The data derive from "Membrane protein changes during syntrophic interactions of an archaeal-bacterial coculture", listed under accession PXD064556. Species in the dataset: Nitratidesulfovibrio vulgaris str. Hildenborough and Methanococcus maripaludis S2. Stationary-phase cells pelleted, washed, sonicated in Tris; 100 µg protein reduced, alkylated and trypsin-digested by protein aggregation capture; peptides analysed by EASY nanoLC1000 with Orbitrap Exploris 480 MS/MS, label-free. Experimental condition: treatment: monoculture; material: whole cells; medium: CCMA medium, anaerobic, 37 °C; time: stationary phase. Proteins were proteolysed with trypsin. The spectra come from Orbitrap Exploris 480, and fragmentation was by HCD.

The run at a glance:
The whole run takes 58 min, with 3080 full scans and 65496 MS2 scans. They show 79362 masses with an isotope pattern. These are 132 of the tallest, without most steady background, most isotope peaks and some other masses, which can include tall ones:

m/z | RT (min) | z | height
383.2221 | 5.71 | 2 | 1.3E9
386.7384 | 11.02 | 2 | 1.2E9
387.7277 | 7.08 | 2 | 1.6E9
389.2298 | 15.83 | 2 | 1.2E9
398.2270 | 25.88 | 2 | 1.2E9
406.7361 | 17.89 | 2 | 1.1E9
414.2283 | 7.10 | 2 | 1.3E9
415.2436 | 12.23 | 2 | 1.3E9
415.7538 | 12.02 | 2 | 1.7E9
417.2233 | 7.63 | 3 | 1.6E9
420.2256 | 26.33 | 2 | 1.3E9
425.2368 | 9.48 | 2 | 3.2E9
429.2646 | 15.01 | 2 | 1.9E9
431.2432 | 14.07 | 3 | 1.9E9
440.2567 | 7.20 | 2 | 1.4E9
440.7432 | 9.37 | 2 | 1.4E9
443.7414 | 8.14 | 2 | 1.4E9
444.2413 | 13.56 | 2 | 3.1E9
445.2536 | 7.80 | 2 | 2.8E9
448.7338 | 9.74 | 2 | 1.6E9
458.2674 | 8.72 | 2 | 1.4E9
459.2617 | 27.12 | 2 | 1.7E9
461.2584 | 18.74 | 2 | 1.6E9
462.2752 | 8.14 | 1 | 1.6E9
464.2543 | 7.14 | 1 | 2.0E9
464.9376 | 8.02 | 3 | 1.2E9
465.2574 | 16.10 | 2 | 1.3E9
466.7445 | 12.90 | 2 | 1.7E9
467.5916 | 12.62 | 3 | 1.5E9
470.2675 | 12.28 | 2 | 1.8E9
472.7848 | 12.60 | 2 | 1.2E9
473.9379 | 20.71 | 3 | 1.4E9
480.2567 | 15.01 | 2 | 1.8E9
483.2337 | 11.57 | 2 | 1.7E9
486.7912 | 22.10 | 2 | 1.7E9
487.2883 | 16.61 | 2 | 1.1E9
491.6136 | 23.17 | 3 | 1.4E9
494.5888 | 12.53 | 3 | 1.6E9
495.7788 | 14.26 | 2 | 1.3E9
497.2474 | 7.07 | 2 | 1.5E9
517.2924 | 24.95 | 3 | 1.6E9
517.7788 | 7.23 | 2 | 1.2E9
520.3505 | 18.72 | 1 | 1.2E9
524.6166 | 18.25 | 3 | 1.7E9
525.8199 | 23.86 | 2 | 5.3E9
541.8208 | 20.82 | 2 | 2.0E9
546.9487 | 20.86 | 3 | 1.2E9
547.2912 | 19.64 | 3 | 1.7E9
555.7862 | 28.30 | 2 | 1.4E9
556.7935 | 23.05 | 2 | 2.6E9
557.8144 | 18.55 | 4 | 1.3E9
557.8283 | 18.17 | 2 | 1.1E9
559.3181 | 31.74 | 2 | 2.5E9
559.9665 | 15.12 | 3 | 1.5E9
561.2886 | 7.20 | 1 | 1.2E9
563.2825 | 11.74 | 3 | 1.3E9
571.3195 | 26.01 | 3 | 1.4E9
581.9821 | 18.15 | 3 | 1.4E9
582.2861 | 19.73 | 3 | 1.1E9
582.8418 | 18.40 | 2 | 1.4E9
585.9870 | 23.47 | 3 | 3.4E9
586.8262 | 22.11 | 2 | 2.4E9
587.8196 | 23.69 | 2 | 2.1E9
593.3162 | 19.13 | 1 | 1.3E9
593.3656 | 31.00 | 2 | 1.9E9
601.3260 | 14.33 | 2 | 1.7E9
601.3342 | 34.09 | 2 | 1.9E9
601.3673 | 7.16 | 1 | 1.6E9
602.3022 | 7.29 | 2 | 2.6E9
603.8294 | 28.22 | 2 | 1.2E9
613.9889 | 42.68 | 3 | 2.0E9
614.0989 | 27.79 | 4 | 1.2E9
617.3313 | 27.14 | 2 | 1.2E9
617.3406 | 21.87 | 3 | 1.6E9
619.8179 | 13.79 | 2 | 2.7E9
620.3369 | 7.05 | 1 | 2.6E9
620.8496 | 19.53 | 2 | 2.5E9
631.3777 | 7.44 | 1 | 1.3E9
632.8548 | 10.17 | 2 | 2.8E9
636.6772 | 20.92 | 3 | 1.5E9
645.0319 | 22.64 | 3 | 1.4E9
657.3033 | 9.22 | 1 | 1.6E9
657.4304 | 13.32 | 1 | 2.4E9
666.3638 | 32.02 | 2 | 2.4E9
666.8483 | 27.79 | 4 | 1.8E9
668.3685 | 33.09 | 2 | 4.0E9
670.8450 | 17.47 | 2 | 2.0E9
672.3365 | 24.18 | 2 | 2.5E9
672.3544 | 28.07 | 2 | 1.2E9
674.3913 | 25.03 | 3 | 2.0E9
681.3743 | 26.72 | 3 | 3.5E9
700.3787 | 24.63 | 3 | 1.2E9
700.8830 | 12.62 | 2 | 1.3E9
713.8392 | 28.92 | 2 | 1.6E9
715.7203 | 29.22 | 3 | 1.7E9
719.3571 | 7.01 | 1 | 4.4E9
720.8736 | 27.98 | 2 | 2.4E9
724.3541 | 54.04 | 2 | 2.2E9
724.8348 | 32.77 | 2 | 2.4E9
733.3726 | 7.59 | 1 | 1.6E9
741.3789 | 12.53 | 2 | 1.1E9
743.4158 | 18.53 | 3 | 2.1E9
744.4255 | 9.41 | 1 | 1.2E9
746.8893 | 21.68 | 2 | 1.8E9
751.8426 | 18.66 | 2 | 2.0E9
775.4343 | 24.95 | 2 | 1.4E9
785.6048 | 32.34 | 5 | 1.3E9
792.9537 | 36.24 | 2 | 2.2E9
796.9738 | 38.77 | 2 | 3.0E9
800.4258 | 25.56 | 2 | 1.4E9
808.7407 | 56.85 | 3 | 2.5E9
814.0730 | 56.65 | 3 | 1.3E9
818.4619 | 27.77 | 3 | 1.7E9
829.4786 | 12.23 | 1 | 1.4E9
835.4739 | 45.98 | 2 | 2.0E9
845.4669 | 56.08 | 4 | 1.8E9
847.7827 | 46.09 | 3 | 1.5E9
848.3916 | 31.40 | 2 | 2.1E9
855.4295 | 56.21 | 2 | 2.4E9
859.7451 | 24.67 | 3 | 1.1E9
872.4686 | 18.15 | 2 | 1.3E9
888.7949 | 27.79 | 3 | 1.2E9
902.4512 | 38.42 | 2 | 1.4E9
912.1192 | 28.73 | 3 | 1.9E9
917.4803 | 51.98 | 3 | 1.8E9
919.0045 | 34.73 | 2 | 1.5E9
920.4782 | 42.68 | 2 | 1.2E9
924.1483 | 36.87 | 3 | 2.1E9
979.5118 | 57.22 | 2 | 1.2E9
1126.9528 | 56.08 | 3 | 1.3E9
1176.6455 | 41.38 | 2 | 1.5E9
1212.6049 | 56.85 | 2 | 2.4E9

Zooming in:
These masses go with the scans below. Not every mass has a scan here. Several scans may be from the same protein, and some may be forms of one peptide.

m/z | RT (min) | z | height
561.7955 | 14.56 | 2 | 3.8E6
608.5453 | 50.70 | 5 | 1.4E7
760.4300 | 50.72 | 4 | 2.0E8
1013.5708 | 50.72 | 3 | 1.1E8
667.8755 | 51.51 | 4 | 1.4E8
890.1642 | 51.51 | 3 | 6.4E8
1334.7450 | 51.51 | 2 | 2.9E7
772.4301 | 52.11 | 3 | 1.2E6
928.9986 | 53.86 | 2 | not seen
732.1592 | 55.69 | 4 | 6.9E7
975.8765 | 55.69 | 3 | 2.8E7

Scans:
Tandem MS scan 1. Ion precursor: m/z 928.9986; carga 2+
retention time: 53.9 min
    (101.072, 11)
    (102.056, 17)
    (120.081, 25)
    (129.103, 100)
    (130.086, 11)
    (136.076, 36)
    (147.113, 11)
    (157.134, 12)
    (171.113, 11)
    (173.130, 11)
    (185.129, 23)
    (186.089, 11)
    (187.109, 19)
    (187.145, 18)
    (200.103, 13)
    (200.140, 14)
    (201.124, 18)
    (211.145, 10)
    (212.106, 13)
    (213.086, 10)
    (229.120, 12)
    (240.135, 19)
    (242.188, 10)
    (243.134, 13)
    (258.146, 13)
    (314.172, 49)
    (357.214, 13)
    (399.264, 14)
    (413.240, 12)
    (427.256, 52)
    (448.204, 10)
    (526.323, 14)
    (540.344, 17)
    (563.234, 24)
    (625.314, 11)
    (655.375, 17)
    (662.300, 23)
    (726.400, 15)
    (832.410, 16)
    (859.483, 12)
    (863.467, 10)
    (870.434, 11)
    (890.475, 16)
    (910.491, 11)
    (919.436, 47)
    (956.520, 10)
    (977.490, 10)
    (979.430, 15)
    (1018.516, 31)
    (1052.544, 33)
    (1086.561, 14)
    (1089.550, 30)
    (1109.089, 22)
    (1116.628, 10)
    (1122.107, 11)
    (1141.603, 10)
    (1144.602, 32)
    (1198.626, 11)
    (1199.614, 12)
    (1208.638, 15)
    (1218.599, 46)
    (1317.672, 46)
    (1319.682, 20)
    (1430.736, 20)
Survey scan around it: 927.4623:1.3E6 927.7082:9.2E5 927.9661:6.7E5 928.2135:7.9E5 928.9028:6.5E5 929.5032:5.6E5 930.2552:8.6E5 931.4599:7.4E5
Assignments: 102.056 [immonium E], 129.103 [y1-18], 130.086 [y1-17], 147.113 [y1], 157.134 [a2], 185.129 [b2], 187.109 [y2-17], 240.135 [internal-AVS-18], 258.146 [internal-AVS], 314.172 [b3], 357.214 [internal-VSAV], 399.264 [a4], 413.240 [internal-IVEA], 427.256 [b4], 448.204 [y4], 540.344 [b5], 563.234 [y5], 662.300 [y6], 832.410 [y8], 919.436 [y9], 1018.516 [y10], 1089.550 [y11], 1218.599 [y12], 1317.672 [y13], 1430.736 [y14]
Likeliest peptide: LAEIIVEAVSAVVDDEGK
Conf.: 0.99

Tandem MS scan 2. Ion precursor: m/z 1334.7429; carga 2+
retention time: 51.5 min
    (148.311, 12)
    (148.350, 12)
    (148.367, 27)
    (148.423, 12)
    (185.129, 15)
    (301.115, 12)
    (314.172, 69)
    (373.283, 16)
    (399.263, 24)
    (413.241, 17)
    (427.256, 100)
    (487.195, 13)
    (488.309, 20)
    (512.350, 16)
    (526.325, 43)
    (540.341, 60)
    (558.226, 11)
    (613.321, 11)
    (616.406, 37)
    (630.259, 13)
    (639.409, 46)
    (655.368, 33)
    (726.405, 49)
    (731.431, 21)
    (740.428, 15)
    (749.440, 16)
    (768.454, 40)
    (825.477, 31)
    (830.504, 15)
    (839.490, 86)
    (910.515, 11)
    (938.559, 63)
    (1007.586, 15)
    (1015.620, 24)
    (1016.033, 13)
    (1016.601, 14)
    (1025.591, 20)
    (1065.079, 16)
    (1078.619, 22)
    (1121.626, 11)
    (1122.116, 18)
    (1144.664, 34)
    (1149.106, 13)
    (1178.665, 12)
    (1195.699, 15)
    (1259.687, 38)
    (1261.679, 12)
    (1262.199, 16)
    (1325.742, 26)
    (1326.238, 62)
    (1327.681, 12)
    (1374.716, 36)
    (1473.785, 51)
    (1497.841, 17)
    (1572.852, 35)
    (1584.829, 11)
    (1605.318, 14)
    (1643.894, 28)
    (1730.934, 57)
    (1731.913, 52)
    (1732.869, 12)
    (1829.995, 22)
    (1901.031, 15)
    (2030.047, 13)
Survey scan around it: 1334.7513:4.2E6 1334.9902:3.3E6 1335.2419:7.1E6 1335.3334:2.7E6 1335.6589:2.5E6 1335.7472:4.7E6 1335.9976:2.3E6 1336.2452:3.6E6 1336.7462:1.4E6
Relative to scan 1, the neutral mass is about 811.49 Da heavier. The peaks in common include that scan's b2, b3, b4 and b5. Shifted by that mass: that scan's y4 to 1259.687 (y11 here), y5 to 1374.716 (y12 here), y6 to 1473.785 (y13 here), y8 to 1643.894 (y15 here), y9 to 1730.934 (y16 here).
Assignments: 185.129 [b2], 314.172 [b3], 373.283 [y3], 399.263 [a4], 413.241 [internal-IVEA], 427.256 [b4], 488.309 [y4], 512.350 [a5], 540.341 [b5], 616.406 [y5], 639.409 [b6], 731.431 [y6], 768.454 [b7], 830.504 [y7], 839.490 [b8], 938.559 [b9], 1007.586 [b10-18], 1015.620 [y9], 1025.591 [b10], 1065.079 [y20^2], 1078.619 [b11-18], 1121.626 [y21^2], 1144.664 [y10], 1195.699 [b12], 1259.687 [y11], 1261.679 [b24^2], 1325.742 [precursor-18^2], 1326.238 [precursor-17^2], 1374.716 [y12], 1473.785 [y13], 1572.852 [y14], 1643.894 [y15], 1730.934 [y16], 1829.995 [y17], 1901.031 [y18]
Likeliest peptide: LAEIIVEAVSAVVDDEGKVDKDLIK
Conf.: 0.99

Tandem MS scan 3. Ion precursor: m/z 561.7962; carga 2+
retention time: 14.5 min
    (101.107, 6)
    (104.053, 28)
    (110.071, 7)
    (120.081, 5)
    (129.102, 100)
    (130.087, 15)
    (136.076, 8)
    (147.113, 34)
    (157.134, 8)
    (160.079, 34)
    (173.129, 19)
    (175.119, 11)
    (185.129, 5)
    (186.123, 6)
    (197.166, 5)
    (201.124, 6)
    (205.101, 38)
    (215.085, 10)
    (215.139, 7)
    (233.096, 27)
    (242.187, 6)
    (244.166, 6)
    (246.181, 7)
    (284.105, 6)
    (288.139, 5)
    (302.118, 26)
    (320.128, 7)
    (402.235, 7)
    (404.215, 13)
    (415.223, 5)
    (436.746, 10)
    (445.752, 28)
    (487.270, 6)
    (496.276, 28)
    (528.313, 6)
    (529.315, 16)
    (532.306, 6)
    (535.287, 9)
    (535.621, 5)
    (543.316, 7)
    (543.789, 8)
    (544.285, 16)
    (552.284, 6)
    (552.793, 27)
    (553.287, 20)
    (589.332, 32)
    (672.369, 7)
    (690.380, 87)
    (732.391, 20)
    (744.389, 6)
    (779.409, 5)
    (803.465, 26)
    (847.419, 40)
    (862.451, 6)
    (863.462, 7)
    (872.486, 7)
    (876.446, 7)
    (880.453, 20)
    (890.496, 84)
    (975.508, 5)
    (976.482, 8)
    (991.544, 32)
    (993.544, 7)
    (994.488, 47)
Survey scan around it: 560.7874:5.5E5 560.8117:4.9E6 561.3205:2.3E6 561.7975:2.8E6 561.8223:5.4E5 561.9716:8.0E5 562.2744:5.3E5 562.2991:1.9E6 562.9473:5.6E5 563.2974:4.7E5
Assignments: 101.107 [immonium K], 104.053 [immonium M], 129.102 [y1-18], 130.087 [y1-17], 147.113 [y1], 173.129 [internal-SI-28], 186.123 [internal-GK], 201.124 [internal-SI], 205.101 [a2], 215.085 [b2-18], 215.139 [internal-IT], 233.096 [b2], 302.118 [b3-18], 320.128 [b3], 402.235 [y8^2], 404.215 [y4], 436.746 [y9-18^2], 445.752 [y9^2], 487.270 [y10-18^2], 496.276 [y10^2], 532.306 [y5], 552.793 [precursor-18^2], 553.287 [precursor-17^2], 589.332 [y6], 672.369 [y7-18], 690.380 [y7], 803.465 [y8], 872.486 [y9-18], 890.496 [y9], 976.482 [b10], 991.544 [y10]
Likeliest peptide: MTSITGKGAEK
Conf.: 0.99

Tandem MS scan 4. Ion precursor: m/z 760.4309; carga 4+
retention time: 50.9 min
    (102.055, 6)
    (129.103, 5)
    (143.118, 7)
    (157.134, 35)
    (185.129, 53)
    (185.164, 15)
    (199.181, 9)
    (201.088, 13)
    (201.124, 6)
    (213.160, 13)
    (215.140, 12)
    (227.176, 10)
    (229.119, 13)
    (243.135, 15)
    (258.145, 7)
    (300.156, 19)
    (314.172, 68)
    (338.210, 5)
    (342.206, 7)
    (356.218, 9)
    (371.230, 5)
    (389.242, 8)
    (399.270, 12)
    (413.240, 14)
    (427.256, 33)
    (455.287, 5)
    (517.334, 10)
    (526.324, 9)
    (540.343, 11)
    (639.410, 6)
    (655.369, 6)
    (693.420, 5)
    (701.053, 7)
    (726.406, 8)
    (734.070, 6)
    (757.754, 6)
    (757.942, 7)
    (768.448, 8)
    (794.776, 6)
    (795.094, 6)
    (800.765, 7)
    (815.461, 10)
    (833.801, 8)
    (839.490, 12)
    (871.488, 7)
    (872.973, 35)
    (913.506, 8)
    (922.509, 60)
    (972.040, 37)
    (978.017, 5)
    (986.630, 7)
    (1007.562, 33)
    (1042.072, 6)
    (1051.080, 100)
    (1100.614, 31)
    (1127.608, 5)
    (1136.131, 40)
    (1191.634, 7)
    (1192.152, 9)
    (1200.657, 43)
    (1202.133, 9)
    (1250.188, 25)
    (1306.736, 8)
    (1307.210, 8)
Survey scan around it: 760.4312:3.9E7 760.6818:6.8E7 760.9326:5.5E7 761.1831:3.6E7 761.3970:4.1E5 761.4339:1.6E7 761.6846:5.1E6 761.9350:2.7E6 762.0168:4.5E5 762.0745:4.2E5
Relative to scan 2, the neutral mass is about 370.22 Da heavier. The peaks in common include scan 2's b2, b3, b4, b5, b6, b7 and b8. Moved by the same mass, divided by the ion's charge: that scan's y5 to 986.630 (y8 here), y20^2 to 1250.188 (y23^2 here), y21^2 to 1306.736 (y24^2 here).
Assignments: 102.055 [immonium E], 129.103 [y1-18], 157.134 [a2], 185.129 [b2], 185.164 [internal-IV-28], 199.181 [internal-II-28], 201.088 [internal-AE], 201.124 [internal-VE-28], 213.160 [internal-IV], 215.140 [internal-EI-28], 227.176 [internal-II], 229.119 [internal-VE], 243.135 [internal-EI], 258.145 [y2-18], 300.156 [internal-VEA], 314.172 [b3], 338.210 [internal-EII-18], 342.206 [internal-IVE], 356.218 [internal-EII], 371.230 [y3-18], 389.242 [y3], 413.240 [internal-IVEA], 427.256 [b4], 455.287 [internal-EIIV], 517.334 [y4], 540.343 [b5], 639.410 [b6], 693.420 [y12^2], 701.053 [y19^3], 734.070 [y20^3], 757.754 [y21^3], 757.942 [y13^2], 768.448 [b7], 800.765 [y22^3], 815.461 [y14^2], 833.801 [y23^3], 839.490 [b8], 871.488 [y24^3], 872.973 [y15^2], 913.506 [y16-18^2], 922.509 [y16^2], 972.040 [y17^2], 986.630 [y8], 1007.562 [y18^2], 1042.072 [y19-18^2], 1051.080 [y19^2], 1100.614 [y20^2], 1127.608 [y21-17^2], 1136.131 [y21^2], 1191.634 [y22-18^2], 1192.152 [y22-17^2], 1200.657 [y22^2], 1250.188 [y23^2], 1306.736 [y24^2]
Likeliest peptide: LAEIIVEAVSAVVDDEGKVDKDLIKIEK
Conf.: 0.99

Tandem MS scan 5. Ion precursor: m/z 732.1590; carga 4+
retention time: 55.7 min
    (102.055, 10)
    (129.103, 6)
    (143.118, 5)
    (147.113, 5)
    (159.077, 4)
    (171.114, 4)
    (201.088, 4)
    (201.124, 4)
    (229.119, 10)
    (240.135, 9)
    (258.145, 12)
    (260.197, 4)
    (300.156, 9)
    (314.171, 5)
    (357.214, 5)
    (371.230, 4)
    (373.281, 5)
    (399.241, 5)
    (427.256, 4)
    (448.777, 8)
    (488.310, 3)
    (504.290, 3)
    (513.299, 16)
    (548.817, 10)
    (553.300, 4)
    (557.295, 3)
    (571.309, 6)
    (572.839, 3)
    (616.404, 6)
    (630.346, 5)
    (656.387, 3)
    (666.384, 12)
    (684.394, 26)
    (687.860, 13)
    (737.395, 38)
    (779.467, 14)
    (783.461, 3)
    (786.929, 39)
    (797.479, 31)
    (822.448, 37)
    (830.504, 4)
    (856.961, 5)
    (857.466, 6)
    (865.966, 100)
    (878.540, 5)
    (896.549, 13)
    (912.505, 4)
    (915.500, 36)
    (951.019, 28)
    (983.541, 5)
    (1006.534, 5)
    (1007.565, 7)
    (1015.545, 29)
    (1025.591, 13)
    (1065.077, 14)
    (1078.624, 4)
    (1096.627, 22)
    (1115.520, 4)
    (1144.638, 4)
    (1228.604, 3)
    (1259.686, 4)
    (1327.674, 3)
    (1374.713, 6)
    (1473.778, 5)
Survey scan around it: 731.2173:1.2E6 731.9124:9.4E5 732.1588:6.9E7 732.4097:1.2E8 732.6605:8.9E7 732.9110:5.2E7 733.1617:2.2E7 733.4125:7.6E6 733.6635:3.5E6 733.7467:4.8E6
Against scan 2, this peptide measures about 257.14 Da heavier. Shared peaks include scan 2's y3, y4, y5, y7, y11, y12, y13 and y20^2. Shifted by that mass: that scan's b3 to 571.309 (b5 here), b4 to 684.394 (b6 here), b5 to 797.479 (b7 here), b6 to 896.549 (b8 here), b7 to 1025.591 (b9 here).
Assignments: 102.055 [a1], 129.103 [y1-18], 143.118 [internal-AV-28], 147.113 [y1], 159.077 [internal-SA], 171.114 [internal-AV], 201.088 [internal-AE], 201.124 [internal-VE-28], 229.119 [internal-VE], 240.135 [b2-18], 258.145 [b2], 260.197 [y2], 300.156 [internal-VEA], 314.171 [internal-LAE], 357.214 [y6-18^2], 371.230 [b3], 373.281 [y3], 399.241 [b7^2], 427.256 [internal-LAEI], 448.777 [b8^2], 488.310 [y4], 504.290 [b9-18^2], 513.299 [b9^2], 548.817 [b10^2], 553.300 [b5-18], 571.309 [b5], 572.839 [y10^2], 616.404 [y5], 630.346 [y11^2], 666.384 [b6-18], 684.394 [b6], 687.860 [y12^2], 737.395 [y13^2], 779.467 [b7-18], 786.929 [y14^2], 797.479 [b7], 822.448 [y15^2], 830.504 [y7], 856.961 [y16-18^2], 857.466 [y16-18^2 13C], 865.966 [y16^2], 878.540 [b8-18], 896.549 [b8], 915.500 [y17^2], 951.019 [y18^2], 1006.534 [y19-18^2], 1015.545 [y19^2], 1025.591 [b9], 1065.077 [y20^2], 1078.624 [b10-18], 1096.627 [b10], 1259.686 [y11], 1374.713 [y12], 1473.778 [y13]
Likeliest peptide: EKLAEIIVEAVSAVVDDEGKVDKDLIK
Conf.: 0.99

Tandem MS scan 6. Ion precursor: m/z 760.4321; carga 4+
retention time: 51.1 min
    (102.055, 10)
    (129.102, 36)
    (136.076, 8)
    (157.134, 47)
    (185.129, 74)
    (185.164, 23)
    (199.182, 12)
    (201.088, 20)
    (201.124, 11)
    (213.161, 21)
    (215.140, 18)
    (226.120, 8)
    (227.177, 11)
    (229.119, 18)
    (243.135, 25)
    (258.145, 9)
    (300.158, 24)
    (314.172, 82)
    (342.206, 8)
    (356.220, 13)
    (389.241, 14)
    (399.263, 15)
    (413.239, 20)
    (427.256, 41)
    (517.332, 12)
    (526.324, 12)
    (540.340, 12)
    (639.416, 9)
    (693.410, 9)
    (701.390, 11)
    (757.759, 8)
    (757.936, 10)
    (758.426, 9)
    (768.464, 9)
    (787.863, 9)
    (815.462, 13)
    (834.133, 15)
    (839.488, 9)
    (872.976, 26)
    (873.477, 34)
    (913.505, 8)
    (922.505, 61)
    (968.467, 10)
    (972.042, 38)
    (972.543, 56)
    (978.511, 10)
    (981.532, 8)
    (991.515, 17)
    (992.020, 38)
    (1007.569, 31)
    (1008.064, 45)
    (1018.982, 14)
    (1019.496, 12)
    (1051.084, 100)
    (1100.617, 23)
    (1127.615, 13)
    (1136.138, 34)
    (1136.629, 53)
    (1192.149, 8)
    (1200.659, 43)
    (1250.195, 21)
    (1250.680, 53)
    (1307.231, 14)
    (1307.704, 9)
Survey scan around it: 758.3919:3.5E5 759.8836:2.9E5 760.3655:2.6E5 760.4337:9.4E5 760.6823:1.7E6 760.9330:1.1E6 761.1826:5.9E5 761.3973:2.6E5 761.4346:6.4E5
The same precursor as scan 4 and at about the same time. Shared peaks include scan 4's y17^2, y18^2, y19^2, y20^2, y21^2, y21^3, y22^2 and y23^2.
Assignments: 102.055 [immonium E], 129.102 [y1-18], 157.134 [a2], 185.129 [b2], 199.182 [internal-II-28], 201.088 [internal-AE], 201.124 [internal-VE-28], 213.161 [internal-IV], 215.140 [internal-EI-28], 227.177 [internal-II], 229.119 [internal-VE], 243.135 [internal-EI], 258.145 [y2-18], 300.158 [internal-VEA], 314.172 [b3], 342.206 [internal-IVE], 356.220 [internal-EII], 389.241 [y3], 399.263 [a4], 413.239 [internal-IVEA], 427.256 [b4], 517.332 [y4], 540.340 [b5], 639.416 [b6], 693.410 [y12^2], 757.759 [y21^3], 757.936 [y13^2], 768.464 [b7], 815.462 [y14^2], 839.488 [b8], 872.976 [y15^2], 873.477 [y15^2 13C], 913.505 [y16-18^2], 922.505 [y16^2], 972.042 [y17^2], 972.543 [y17^2 13C], 1007.569 [y18^2], 1008.064 [y18^2 13C], 1051.084 [y19^2], 1100.617 [y20^2], 1127.615 [y21-17^2], 1136.138 [y21^2], 1192.149 [y22-17^2], 1200.659 [y22^2], 1250.195 [y23^2]
Likeliest peptide: LAEIIVEAVSAVVDDEGKVDKDLIKIEK
Conf.: 0.99

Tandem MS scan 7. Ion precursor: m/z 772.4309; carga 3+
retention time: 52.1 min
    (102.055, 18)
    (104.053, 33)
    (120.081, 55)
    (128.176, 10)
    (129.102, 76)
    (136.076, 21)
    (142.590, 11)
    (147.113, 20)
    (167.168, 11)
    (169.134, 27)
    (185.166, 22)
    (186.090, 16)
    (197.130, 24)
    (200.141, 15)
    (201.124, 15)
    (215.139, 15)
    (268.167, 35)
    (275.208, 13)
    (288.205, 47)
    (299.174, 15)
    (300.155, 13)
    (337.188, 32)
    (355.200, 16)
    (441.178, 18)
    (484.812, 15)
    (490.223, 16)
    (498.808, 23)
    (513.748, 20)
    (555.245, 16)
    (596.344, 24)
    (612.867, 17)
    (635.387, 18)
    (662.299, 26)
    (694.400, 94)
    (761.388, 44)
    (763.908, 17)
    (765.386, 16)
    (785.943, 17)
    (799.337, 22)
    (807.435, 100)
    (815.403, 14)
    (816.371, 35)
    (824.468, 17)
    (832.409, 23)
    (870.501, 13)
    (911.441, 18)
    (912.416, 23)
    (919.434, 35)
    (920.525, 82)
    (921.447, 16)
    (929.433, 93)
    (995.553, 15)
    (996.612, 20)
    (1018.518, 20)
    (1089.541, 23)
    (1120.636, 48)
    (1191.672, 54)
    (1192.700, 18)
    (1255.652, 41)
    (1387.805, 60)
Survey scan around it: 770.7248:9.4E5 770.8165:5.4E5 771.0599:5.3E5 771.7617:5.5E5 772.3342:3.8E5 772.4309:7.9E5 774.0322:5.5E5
Assignments: 102.055 [immonium E], 129.102 [y1-18], 147.113 [y1], 200.141 [b2], 498.808 [b9^2], 612.867 [b11^2], 662.299 [y6], 763.908 [y15-17^2], 832.409 [y8], 919.434 [y9], 996.612 [b9], 1018.518 [y10], 1089.541 [y11]
Likeliest peptide: AKEKLAEIIVEAVSAVVDDEGK at M+2
Conf.: 0.90

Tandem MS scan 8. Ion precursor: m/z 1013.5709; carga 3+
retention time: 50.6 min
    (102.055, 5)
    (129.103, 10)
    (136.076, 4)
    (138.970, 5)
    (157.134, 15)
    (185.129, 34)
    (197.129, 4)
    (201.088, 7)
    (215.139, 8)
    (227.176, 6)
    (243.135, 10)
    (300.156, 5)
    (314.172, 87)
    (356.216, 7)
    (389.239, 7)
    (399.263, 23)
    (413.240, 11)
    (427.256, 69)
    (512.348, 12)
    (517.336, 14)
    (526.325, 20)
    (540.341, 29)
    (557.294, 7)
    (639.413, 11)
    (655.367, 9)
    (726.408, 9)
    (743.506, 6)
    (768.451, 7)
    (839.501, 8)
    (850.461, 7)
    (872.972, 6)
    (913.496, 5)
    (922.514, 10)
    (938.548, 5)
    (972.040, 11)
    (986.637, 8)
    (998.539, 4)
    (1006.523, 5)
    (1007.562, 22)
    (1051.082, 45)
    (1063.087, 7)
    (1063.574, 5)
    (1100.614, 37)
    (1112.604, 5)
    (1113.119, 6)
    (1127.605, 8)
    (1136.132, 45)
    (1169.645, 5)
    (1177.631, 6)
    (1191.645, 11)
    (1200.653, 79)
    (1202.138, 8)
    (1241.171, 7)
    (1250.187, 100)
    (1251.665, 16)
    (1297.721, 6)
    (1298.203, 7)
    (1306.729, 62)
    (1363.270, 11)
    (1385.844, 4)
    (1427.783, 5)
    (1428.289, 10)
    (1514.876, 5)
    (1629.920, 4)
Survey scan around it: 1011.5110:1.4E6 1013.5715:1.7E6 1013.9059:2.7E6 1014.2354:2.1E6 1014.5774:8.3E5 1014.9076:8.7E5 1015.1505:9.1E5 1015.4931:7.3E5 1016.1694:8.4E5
The same neutral mass as scan 4, at another charge and at about the same time. Recurring here: that scan's y17^2, y18^2, y19^2, y20^2, y21^2, y22^2, y23^2 and y24^2.
Assignments: 102.055 [immonium E], 129.103 [y1-18], 157.134 [a2], 185.129 [b2], 201.088 [internal-AE], 215.139 [internal-EI-28], 227.176 [internal-II], 243.135 [internal-EI], 300.156 [internal-VEA], 314.172 [b3], 389.239 [y3], 399.263 [a4], 413.240 [internal-IVEA], 427.256 [b4], 512.348 [a5], 517.336 [y4], 540.341 [b5], 639.413 [b6], 743.506 [y6], 768.451 [b7], 839.501 [b8], 872.972 [y15^2], 913.496 [y16-18^2], 922.514 [y16^2], 938.548 [b9], 972.040 [y17^2], 986.637 [y8], 1007.562 [y18^2], 1051.082 [y19^2], 1100.614 [y20^2], 1127.605 [y21-17^2], 1136.132 [y21^2], 1191.645 [y22-18^2], 1200.653 [y22^2], 1241.171 [y23-18^2], 1250.187 [y23^2], 1297.721 [y24-18^2], 1298.203 [y24-17^2], 1306.729 [y24^2], 1363.270 [y25^2], 1385.844 [y12], 1427.783 [y26^2], 1428.289 [y26^2 13C], 1514.876 [y13], 1629.920 [y14]
Likeliest peptide: LAEIIVEAVSAVVDDEGKVDKDLIKIEK
Conf.: 0.99

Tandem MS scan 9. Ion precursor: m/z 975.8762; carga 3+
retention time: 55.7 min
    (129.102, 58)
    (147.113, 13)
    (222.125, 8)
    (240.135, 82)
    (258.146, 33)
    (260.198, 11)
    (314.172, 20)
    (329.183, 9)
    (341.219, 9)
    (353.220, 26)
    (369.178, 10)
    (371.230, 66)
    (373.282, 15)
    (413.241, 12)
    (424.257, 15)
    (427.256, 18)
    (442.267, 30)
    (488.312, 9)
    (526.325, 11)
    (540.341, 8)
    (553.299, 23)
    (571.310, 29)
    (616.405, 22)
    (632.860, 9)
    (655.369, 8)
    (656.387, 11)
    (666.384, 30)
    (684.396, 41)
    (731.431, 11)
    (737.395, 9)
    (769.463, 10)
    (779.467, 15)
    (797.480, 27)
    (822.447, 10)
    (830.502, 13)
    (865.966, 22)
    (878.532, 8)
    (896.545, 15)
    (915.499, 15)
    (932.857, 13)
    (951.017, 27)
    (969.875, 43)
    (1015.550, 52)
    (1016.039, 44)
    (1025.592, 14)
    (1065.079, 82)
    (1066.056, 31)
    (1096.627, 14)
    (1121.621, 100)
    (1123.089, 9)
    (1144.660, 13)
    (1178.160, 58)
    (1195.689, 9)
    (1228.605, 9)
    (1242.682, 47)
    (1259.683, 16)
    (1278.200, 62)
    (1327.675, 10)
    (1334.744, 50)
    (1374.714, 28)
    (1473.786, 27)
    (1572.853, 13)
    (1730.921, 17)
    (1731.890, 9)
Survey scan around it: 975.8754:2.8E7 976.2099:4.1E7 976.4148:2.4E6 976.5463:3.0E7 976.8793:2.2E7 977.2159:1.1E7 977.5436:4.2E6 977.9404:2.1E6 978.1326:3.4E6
The same neutral mass as scan 5, in a different charge state and at about the same time. Recurring here: scan 5's y12, y13, y13^2, y15^2, y16^2, y17^2, y18^2 and y20^2.
Assignments: 129.102 [y1-18], 147.113 [y1], 240.135 [b2-18], 258.146 [b2], 260.198 [y2], 314.172 [internal-LAE], 329.183 [internal-AVSA], 353.220 [b3-18], 371.230 [b3], 373.282 [y3], 413.241 [internal-IVEA], 424.257 [b4-18], 427.256 [internal-LAEI], 442.267 [b4], 488.312 [y4], 553.299 [b5-18], 571.310 [b5], 616.405 [y5], 632.860 [b12-18^2], 666.384 [b6-18], 684.396 [b6], 731.431 [y6], 737.395 [y13^2], 779.467 [b7-18], 797.480 [b7], 822.447 [y15^2], 830.502 [y7], 865.966 [y16^2], 878.532 [b8-18], 896.545 [b8], 915.499 [y17^2], 932.857 [y26^3], 951.017 [y18^2], 969.875 [precursor-18^3], 1025.592 [b9], 1065.079 [y20^2], 1096.627 [b10], 1121.621 [y21^2], 1144.660 [y10], 1178.160 [y22^2], 1195.689 [b11], 1242.682 [y23^2], 1259.683 [y11], 1278.200 [y24^2], 1334.744 [y25^2], 1374.714 [y12], 1473.786 [y13], 1572.853 [y14], 1730.921 [y16]
Likeliest peptide: EKLAEIIVEAVSAVVDDEGKVDKDLIK
Conf.: 0.99

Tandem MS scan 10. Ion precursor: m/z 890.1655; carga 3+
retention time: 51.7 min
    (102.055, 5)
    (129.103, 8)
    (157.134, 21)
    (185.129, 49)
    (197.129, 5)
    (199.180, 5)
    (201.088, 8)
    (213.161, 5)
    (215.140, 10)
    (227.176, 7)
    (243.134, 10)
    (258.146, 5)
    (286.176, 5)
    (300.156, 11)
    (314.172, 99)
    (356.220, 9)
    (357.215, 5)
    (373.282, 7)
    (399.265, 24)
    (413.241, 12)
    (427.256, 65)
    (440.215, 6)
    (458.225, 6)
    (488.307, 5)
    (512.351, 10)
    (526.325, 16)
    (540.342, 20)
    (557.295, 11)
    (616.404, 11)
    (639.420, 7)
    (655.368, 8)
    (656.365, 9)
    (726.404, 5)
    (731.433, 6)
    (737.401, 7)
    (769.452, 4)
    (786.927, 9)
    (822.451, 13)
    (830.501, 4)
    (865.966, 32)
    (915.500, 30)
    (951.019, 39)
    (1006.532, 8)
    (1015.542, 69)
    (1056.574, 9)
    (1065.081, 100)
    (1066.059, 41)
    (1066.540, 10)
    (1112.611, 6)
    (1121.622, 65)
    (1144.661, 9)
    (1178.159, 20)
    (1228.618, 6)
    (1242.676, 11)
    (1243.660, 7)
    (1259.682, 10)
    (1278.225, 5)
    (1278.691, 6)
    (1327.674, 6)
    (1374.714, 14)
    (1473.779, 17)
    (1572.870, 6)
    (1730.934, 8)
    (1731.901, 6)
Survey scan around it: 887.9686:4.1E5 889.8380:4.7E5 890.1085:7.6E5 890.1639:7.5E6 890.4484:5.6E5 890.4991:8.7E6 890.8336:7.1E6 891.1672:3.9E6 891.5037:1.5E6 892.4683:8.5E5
The same neutral mass as scan 2, in a different charge state and at about the same time. Shared peaks include that scan's y10, y11, y12, y13, y14, y16, y20^2 and y21^2.
Assignments: 102.055 [immonium E], 129.103 [y1-18], 157.134 [a2], 185.129 [b2], 199.180 [internal-II-28], 201.088 [internal-AE], 213.161 [internal-IV], 215.140 [internal-EI-28], 227.176 [internal-II], 243.134 [internal-EI], 258.146 [internal-AVS], 286.176 [a3], 300.156 [internal-VEA], 314.172 [b3], 356.220 [internal-EII], 357.215 [y6-18^2], 373.282 [y3], 413.241 [internal-IVEA], 427.256 [b4], 458.225 [internal-VDKD], 488.307 [y4], 540.342 [b5], 616.404 [y5], 731.433 [y6], 737.401 [y13^2], 786.927 [y14^2], 822.451 [y15^2], 830.501 [y7], 865.966 [y16^2], 915.500 [y17^2], 951.019 [y18^2], 1006.532 [y19-18^2], 1015.542 [y19^2], 1065.081 [y20^2], 1112.611 [y21-18^2], 1121.622 [y21^2], 1144.661 [y10], 1178.159 [y22^2], 1242.676 [y23^2], 1259.682 [y11], 1374.714 [y12], 1473.779 [y13], 1572.870 [y14], 1730.934 [y16]
Likeliest peptide: LAEIIVEAVSAVVDDEGKVDKDLIK
Conf.: 0.99

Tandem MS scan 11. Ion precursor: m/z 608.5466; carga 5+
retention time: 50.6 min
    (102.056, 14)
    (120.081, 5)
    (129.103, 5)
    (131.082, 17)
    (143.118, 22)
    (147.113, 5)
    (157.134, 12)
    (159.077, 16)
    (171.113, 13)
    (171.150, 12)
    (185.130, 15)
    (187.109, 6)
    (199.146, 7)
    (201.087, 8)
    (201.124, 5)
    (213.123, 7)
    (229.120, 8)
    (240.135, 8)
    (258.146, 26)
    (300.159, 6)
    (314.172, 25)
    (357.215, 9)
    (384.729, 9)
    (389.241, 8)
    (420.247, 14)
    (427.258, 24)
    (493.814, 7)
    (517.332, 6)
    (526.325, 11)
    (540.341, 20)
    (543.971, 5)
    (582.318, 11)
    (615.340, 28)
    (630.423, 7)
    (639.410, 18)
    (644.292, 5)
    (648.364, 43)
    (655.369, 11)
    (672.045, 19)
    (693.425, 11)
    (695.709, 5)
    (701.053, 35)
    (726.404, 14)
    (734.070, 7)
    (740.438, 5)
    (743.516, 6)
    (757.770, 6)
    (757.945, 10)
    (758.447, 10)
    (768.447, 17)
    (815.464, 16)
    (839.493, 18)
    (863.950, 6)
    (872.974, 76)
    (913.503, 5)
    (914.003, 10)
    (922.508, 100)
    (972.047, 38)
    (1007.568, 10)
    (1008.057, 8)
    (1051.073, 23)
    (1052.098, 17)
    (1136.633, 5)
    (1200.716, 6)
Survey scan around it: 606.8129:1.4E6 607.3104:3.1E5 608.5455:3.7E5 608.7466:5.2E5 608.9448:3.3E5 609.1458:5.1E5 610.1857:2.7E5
Same neutral mass as scan 4, at another charge and at about the same time. Shared peaks include scan 4's y14^2, y15^2, y16^2, y17^2, y18^2, y19^2, y19^3 and y20^3.
Assignments: 102.056 [immonium E], 129.103 [y1-18], 131.082 [internal-SA-28], 143.118 [internal-AV-28], 147.113 [y1], 157.134 [a2], 159.077 [internal-SA], 171.113 [internal-AV], 171.150 [internal-VV-28], 185.130 [b2], 187.109 [internal-VS], 199.146 [internal-VV], 201.087 [internal-AE], 201.124 [internal-VE-28], 229.120 [internal-VE], 258.146 [y2-18], 300.159 [internal-VEA], 314.172 [b3], 357.215 [internal-KDL], 389.241 [y3], 427.258 [b4], 493.814 [y8^2], 517.332 [y4], 540.341 [b5], 543.971 [y14^3], 582.318 [y15^3], 615.340 [y16^3], 630.423 [y5], 639.410 [b6], 648.364 [y17^3], 672.045 [y18^3], 693.425 [y12^2], 701.053 [y19^3], 734.070 [y20^3], 743.516 [y6], 757.945 [y13^2], 758.447 [y13^2 13C], 768.447 [b7], 815.464 [y14^2], 839.493 [b8], 872.974 [y15^2], 913.503 [y16-18^2], 914.003 [y16-17^2], 922.508 [y16^2], 972.047 [y17^2], 1007.568 [y18^2], 1051.073 [y19^2], 1200.716 [y10]
Likeliest peptide: LAEIIVEAVSAVVDDEGKVDKDLIKIEK
Conf.: 0.99

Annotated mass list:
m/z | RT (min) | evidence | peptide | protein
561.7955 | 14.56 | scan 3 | MTSITGKGAEK | groL
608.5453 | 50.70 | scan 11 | LAEIIVEAVSAVVDDEGKVDKDLIKIEK | groL
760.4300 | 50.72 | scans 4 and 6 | LAEIIVEAVSAVVDDEGKVDKDLIKIEK | groL
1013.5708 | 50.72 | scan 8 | LAEIIVEAVSAVVDDEGKVDKDLIKIEK | groL
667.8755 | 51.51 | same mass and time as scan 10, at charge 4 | LAEIIVEAVSAVVDDEGKVDKDLIK | groL
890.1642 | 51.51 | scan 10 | LAEIIVEAVSAVVDDEGKVDKDLIK | groL
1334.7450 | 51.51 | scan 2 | LAEIIVEAVSAVVDDEGKVDKDLIK | groL
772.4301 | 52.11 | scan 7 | AKEKLAEIIVEAVSAVVDDEGK at M+2 | groL
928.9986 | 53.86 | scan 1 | LAEIIVEAVSAVVDDEGK | groL
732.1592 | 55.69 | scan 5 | EKLAEIIVEAVSAVVDDEGKVDKDLIK | groL
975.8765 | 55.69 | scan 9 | EKLAEIIVEAVSAVVDDEGKVDKDLIK | groL

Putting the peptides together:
- Scans 1, 2, 3, 4, 5, 6, 7, 8, 9, 10 and 11: 6 peptides of Thermosome subunit (groL, A0A2L1CBG1). These scans cover residues 155-197 of its 543 residues.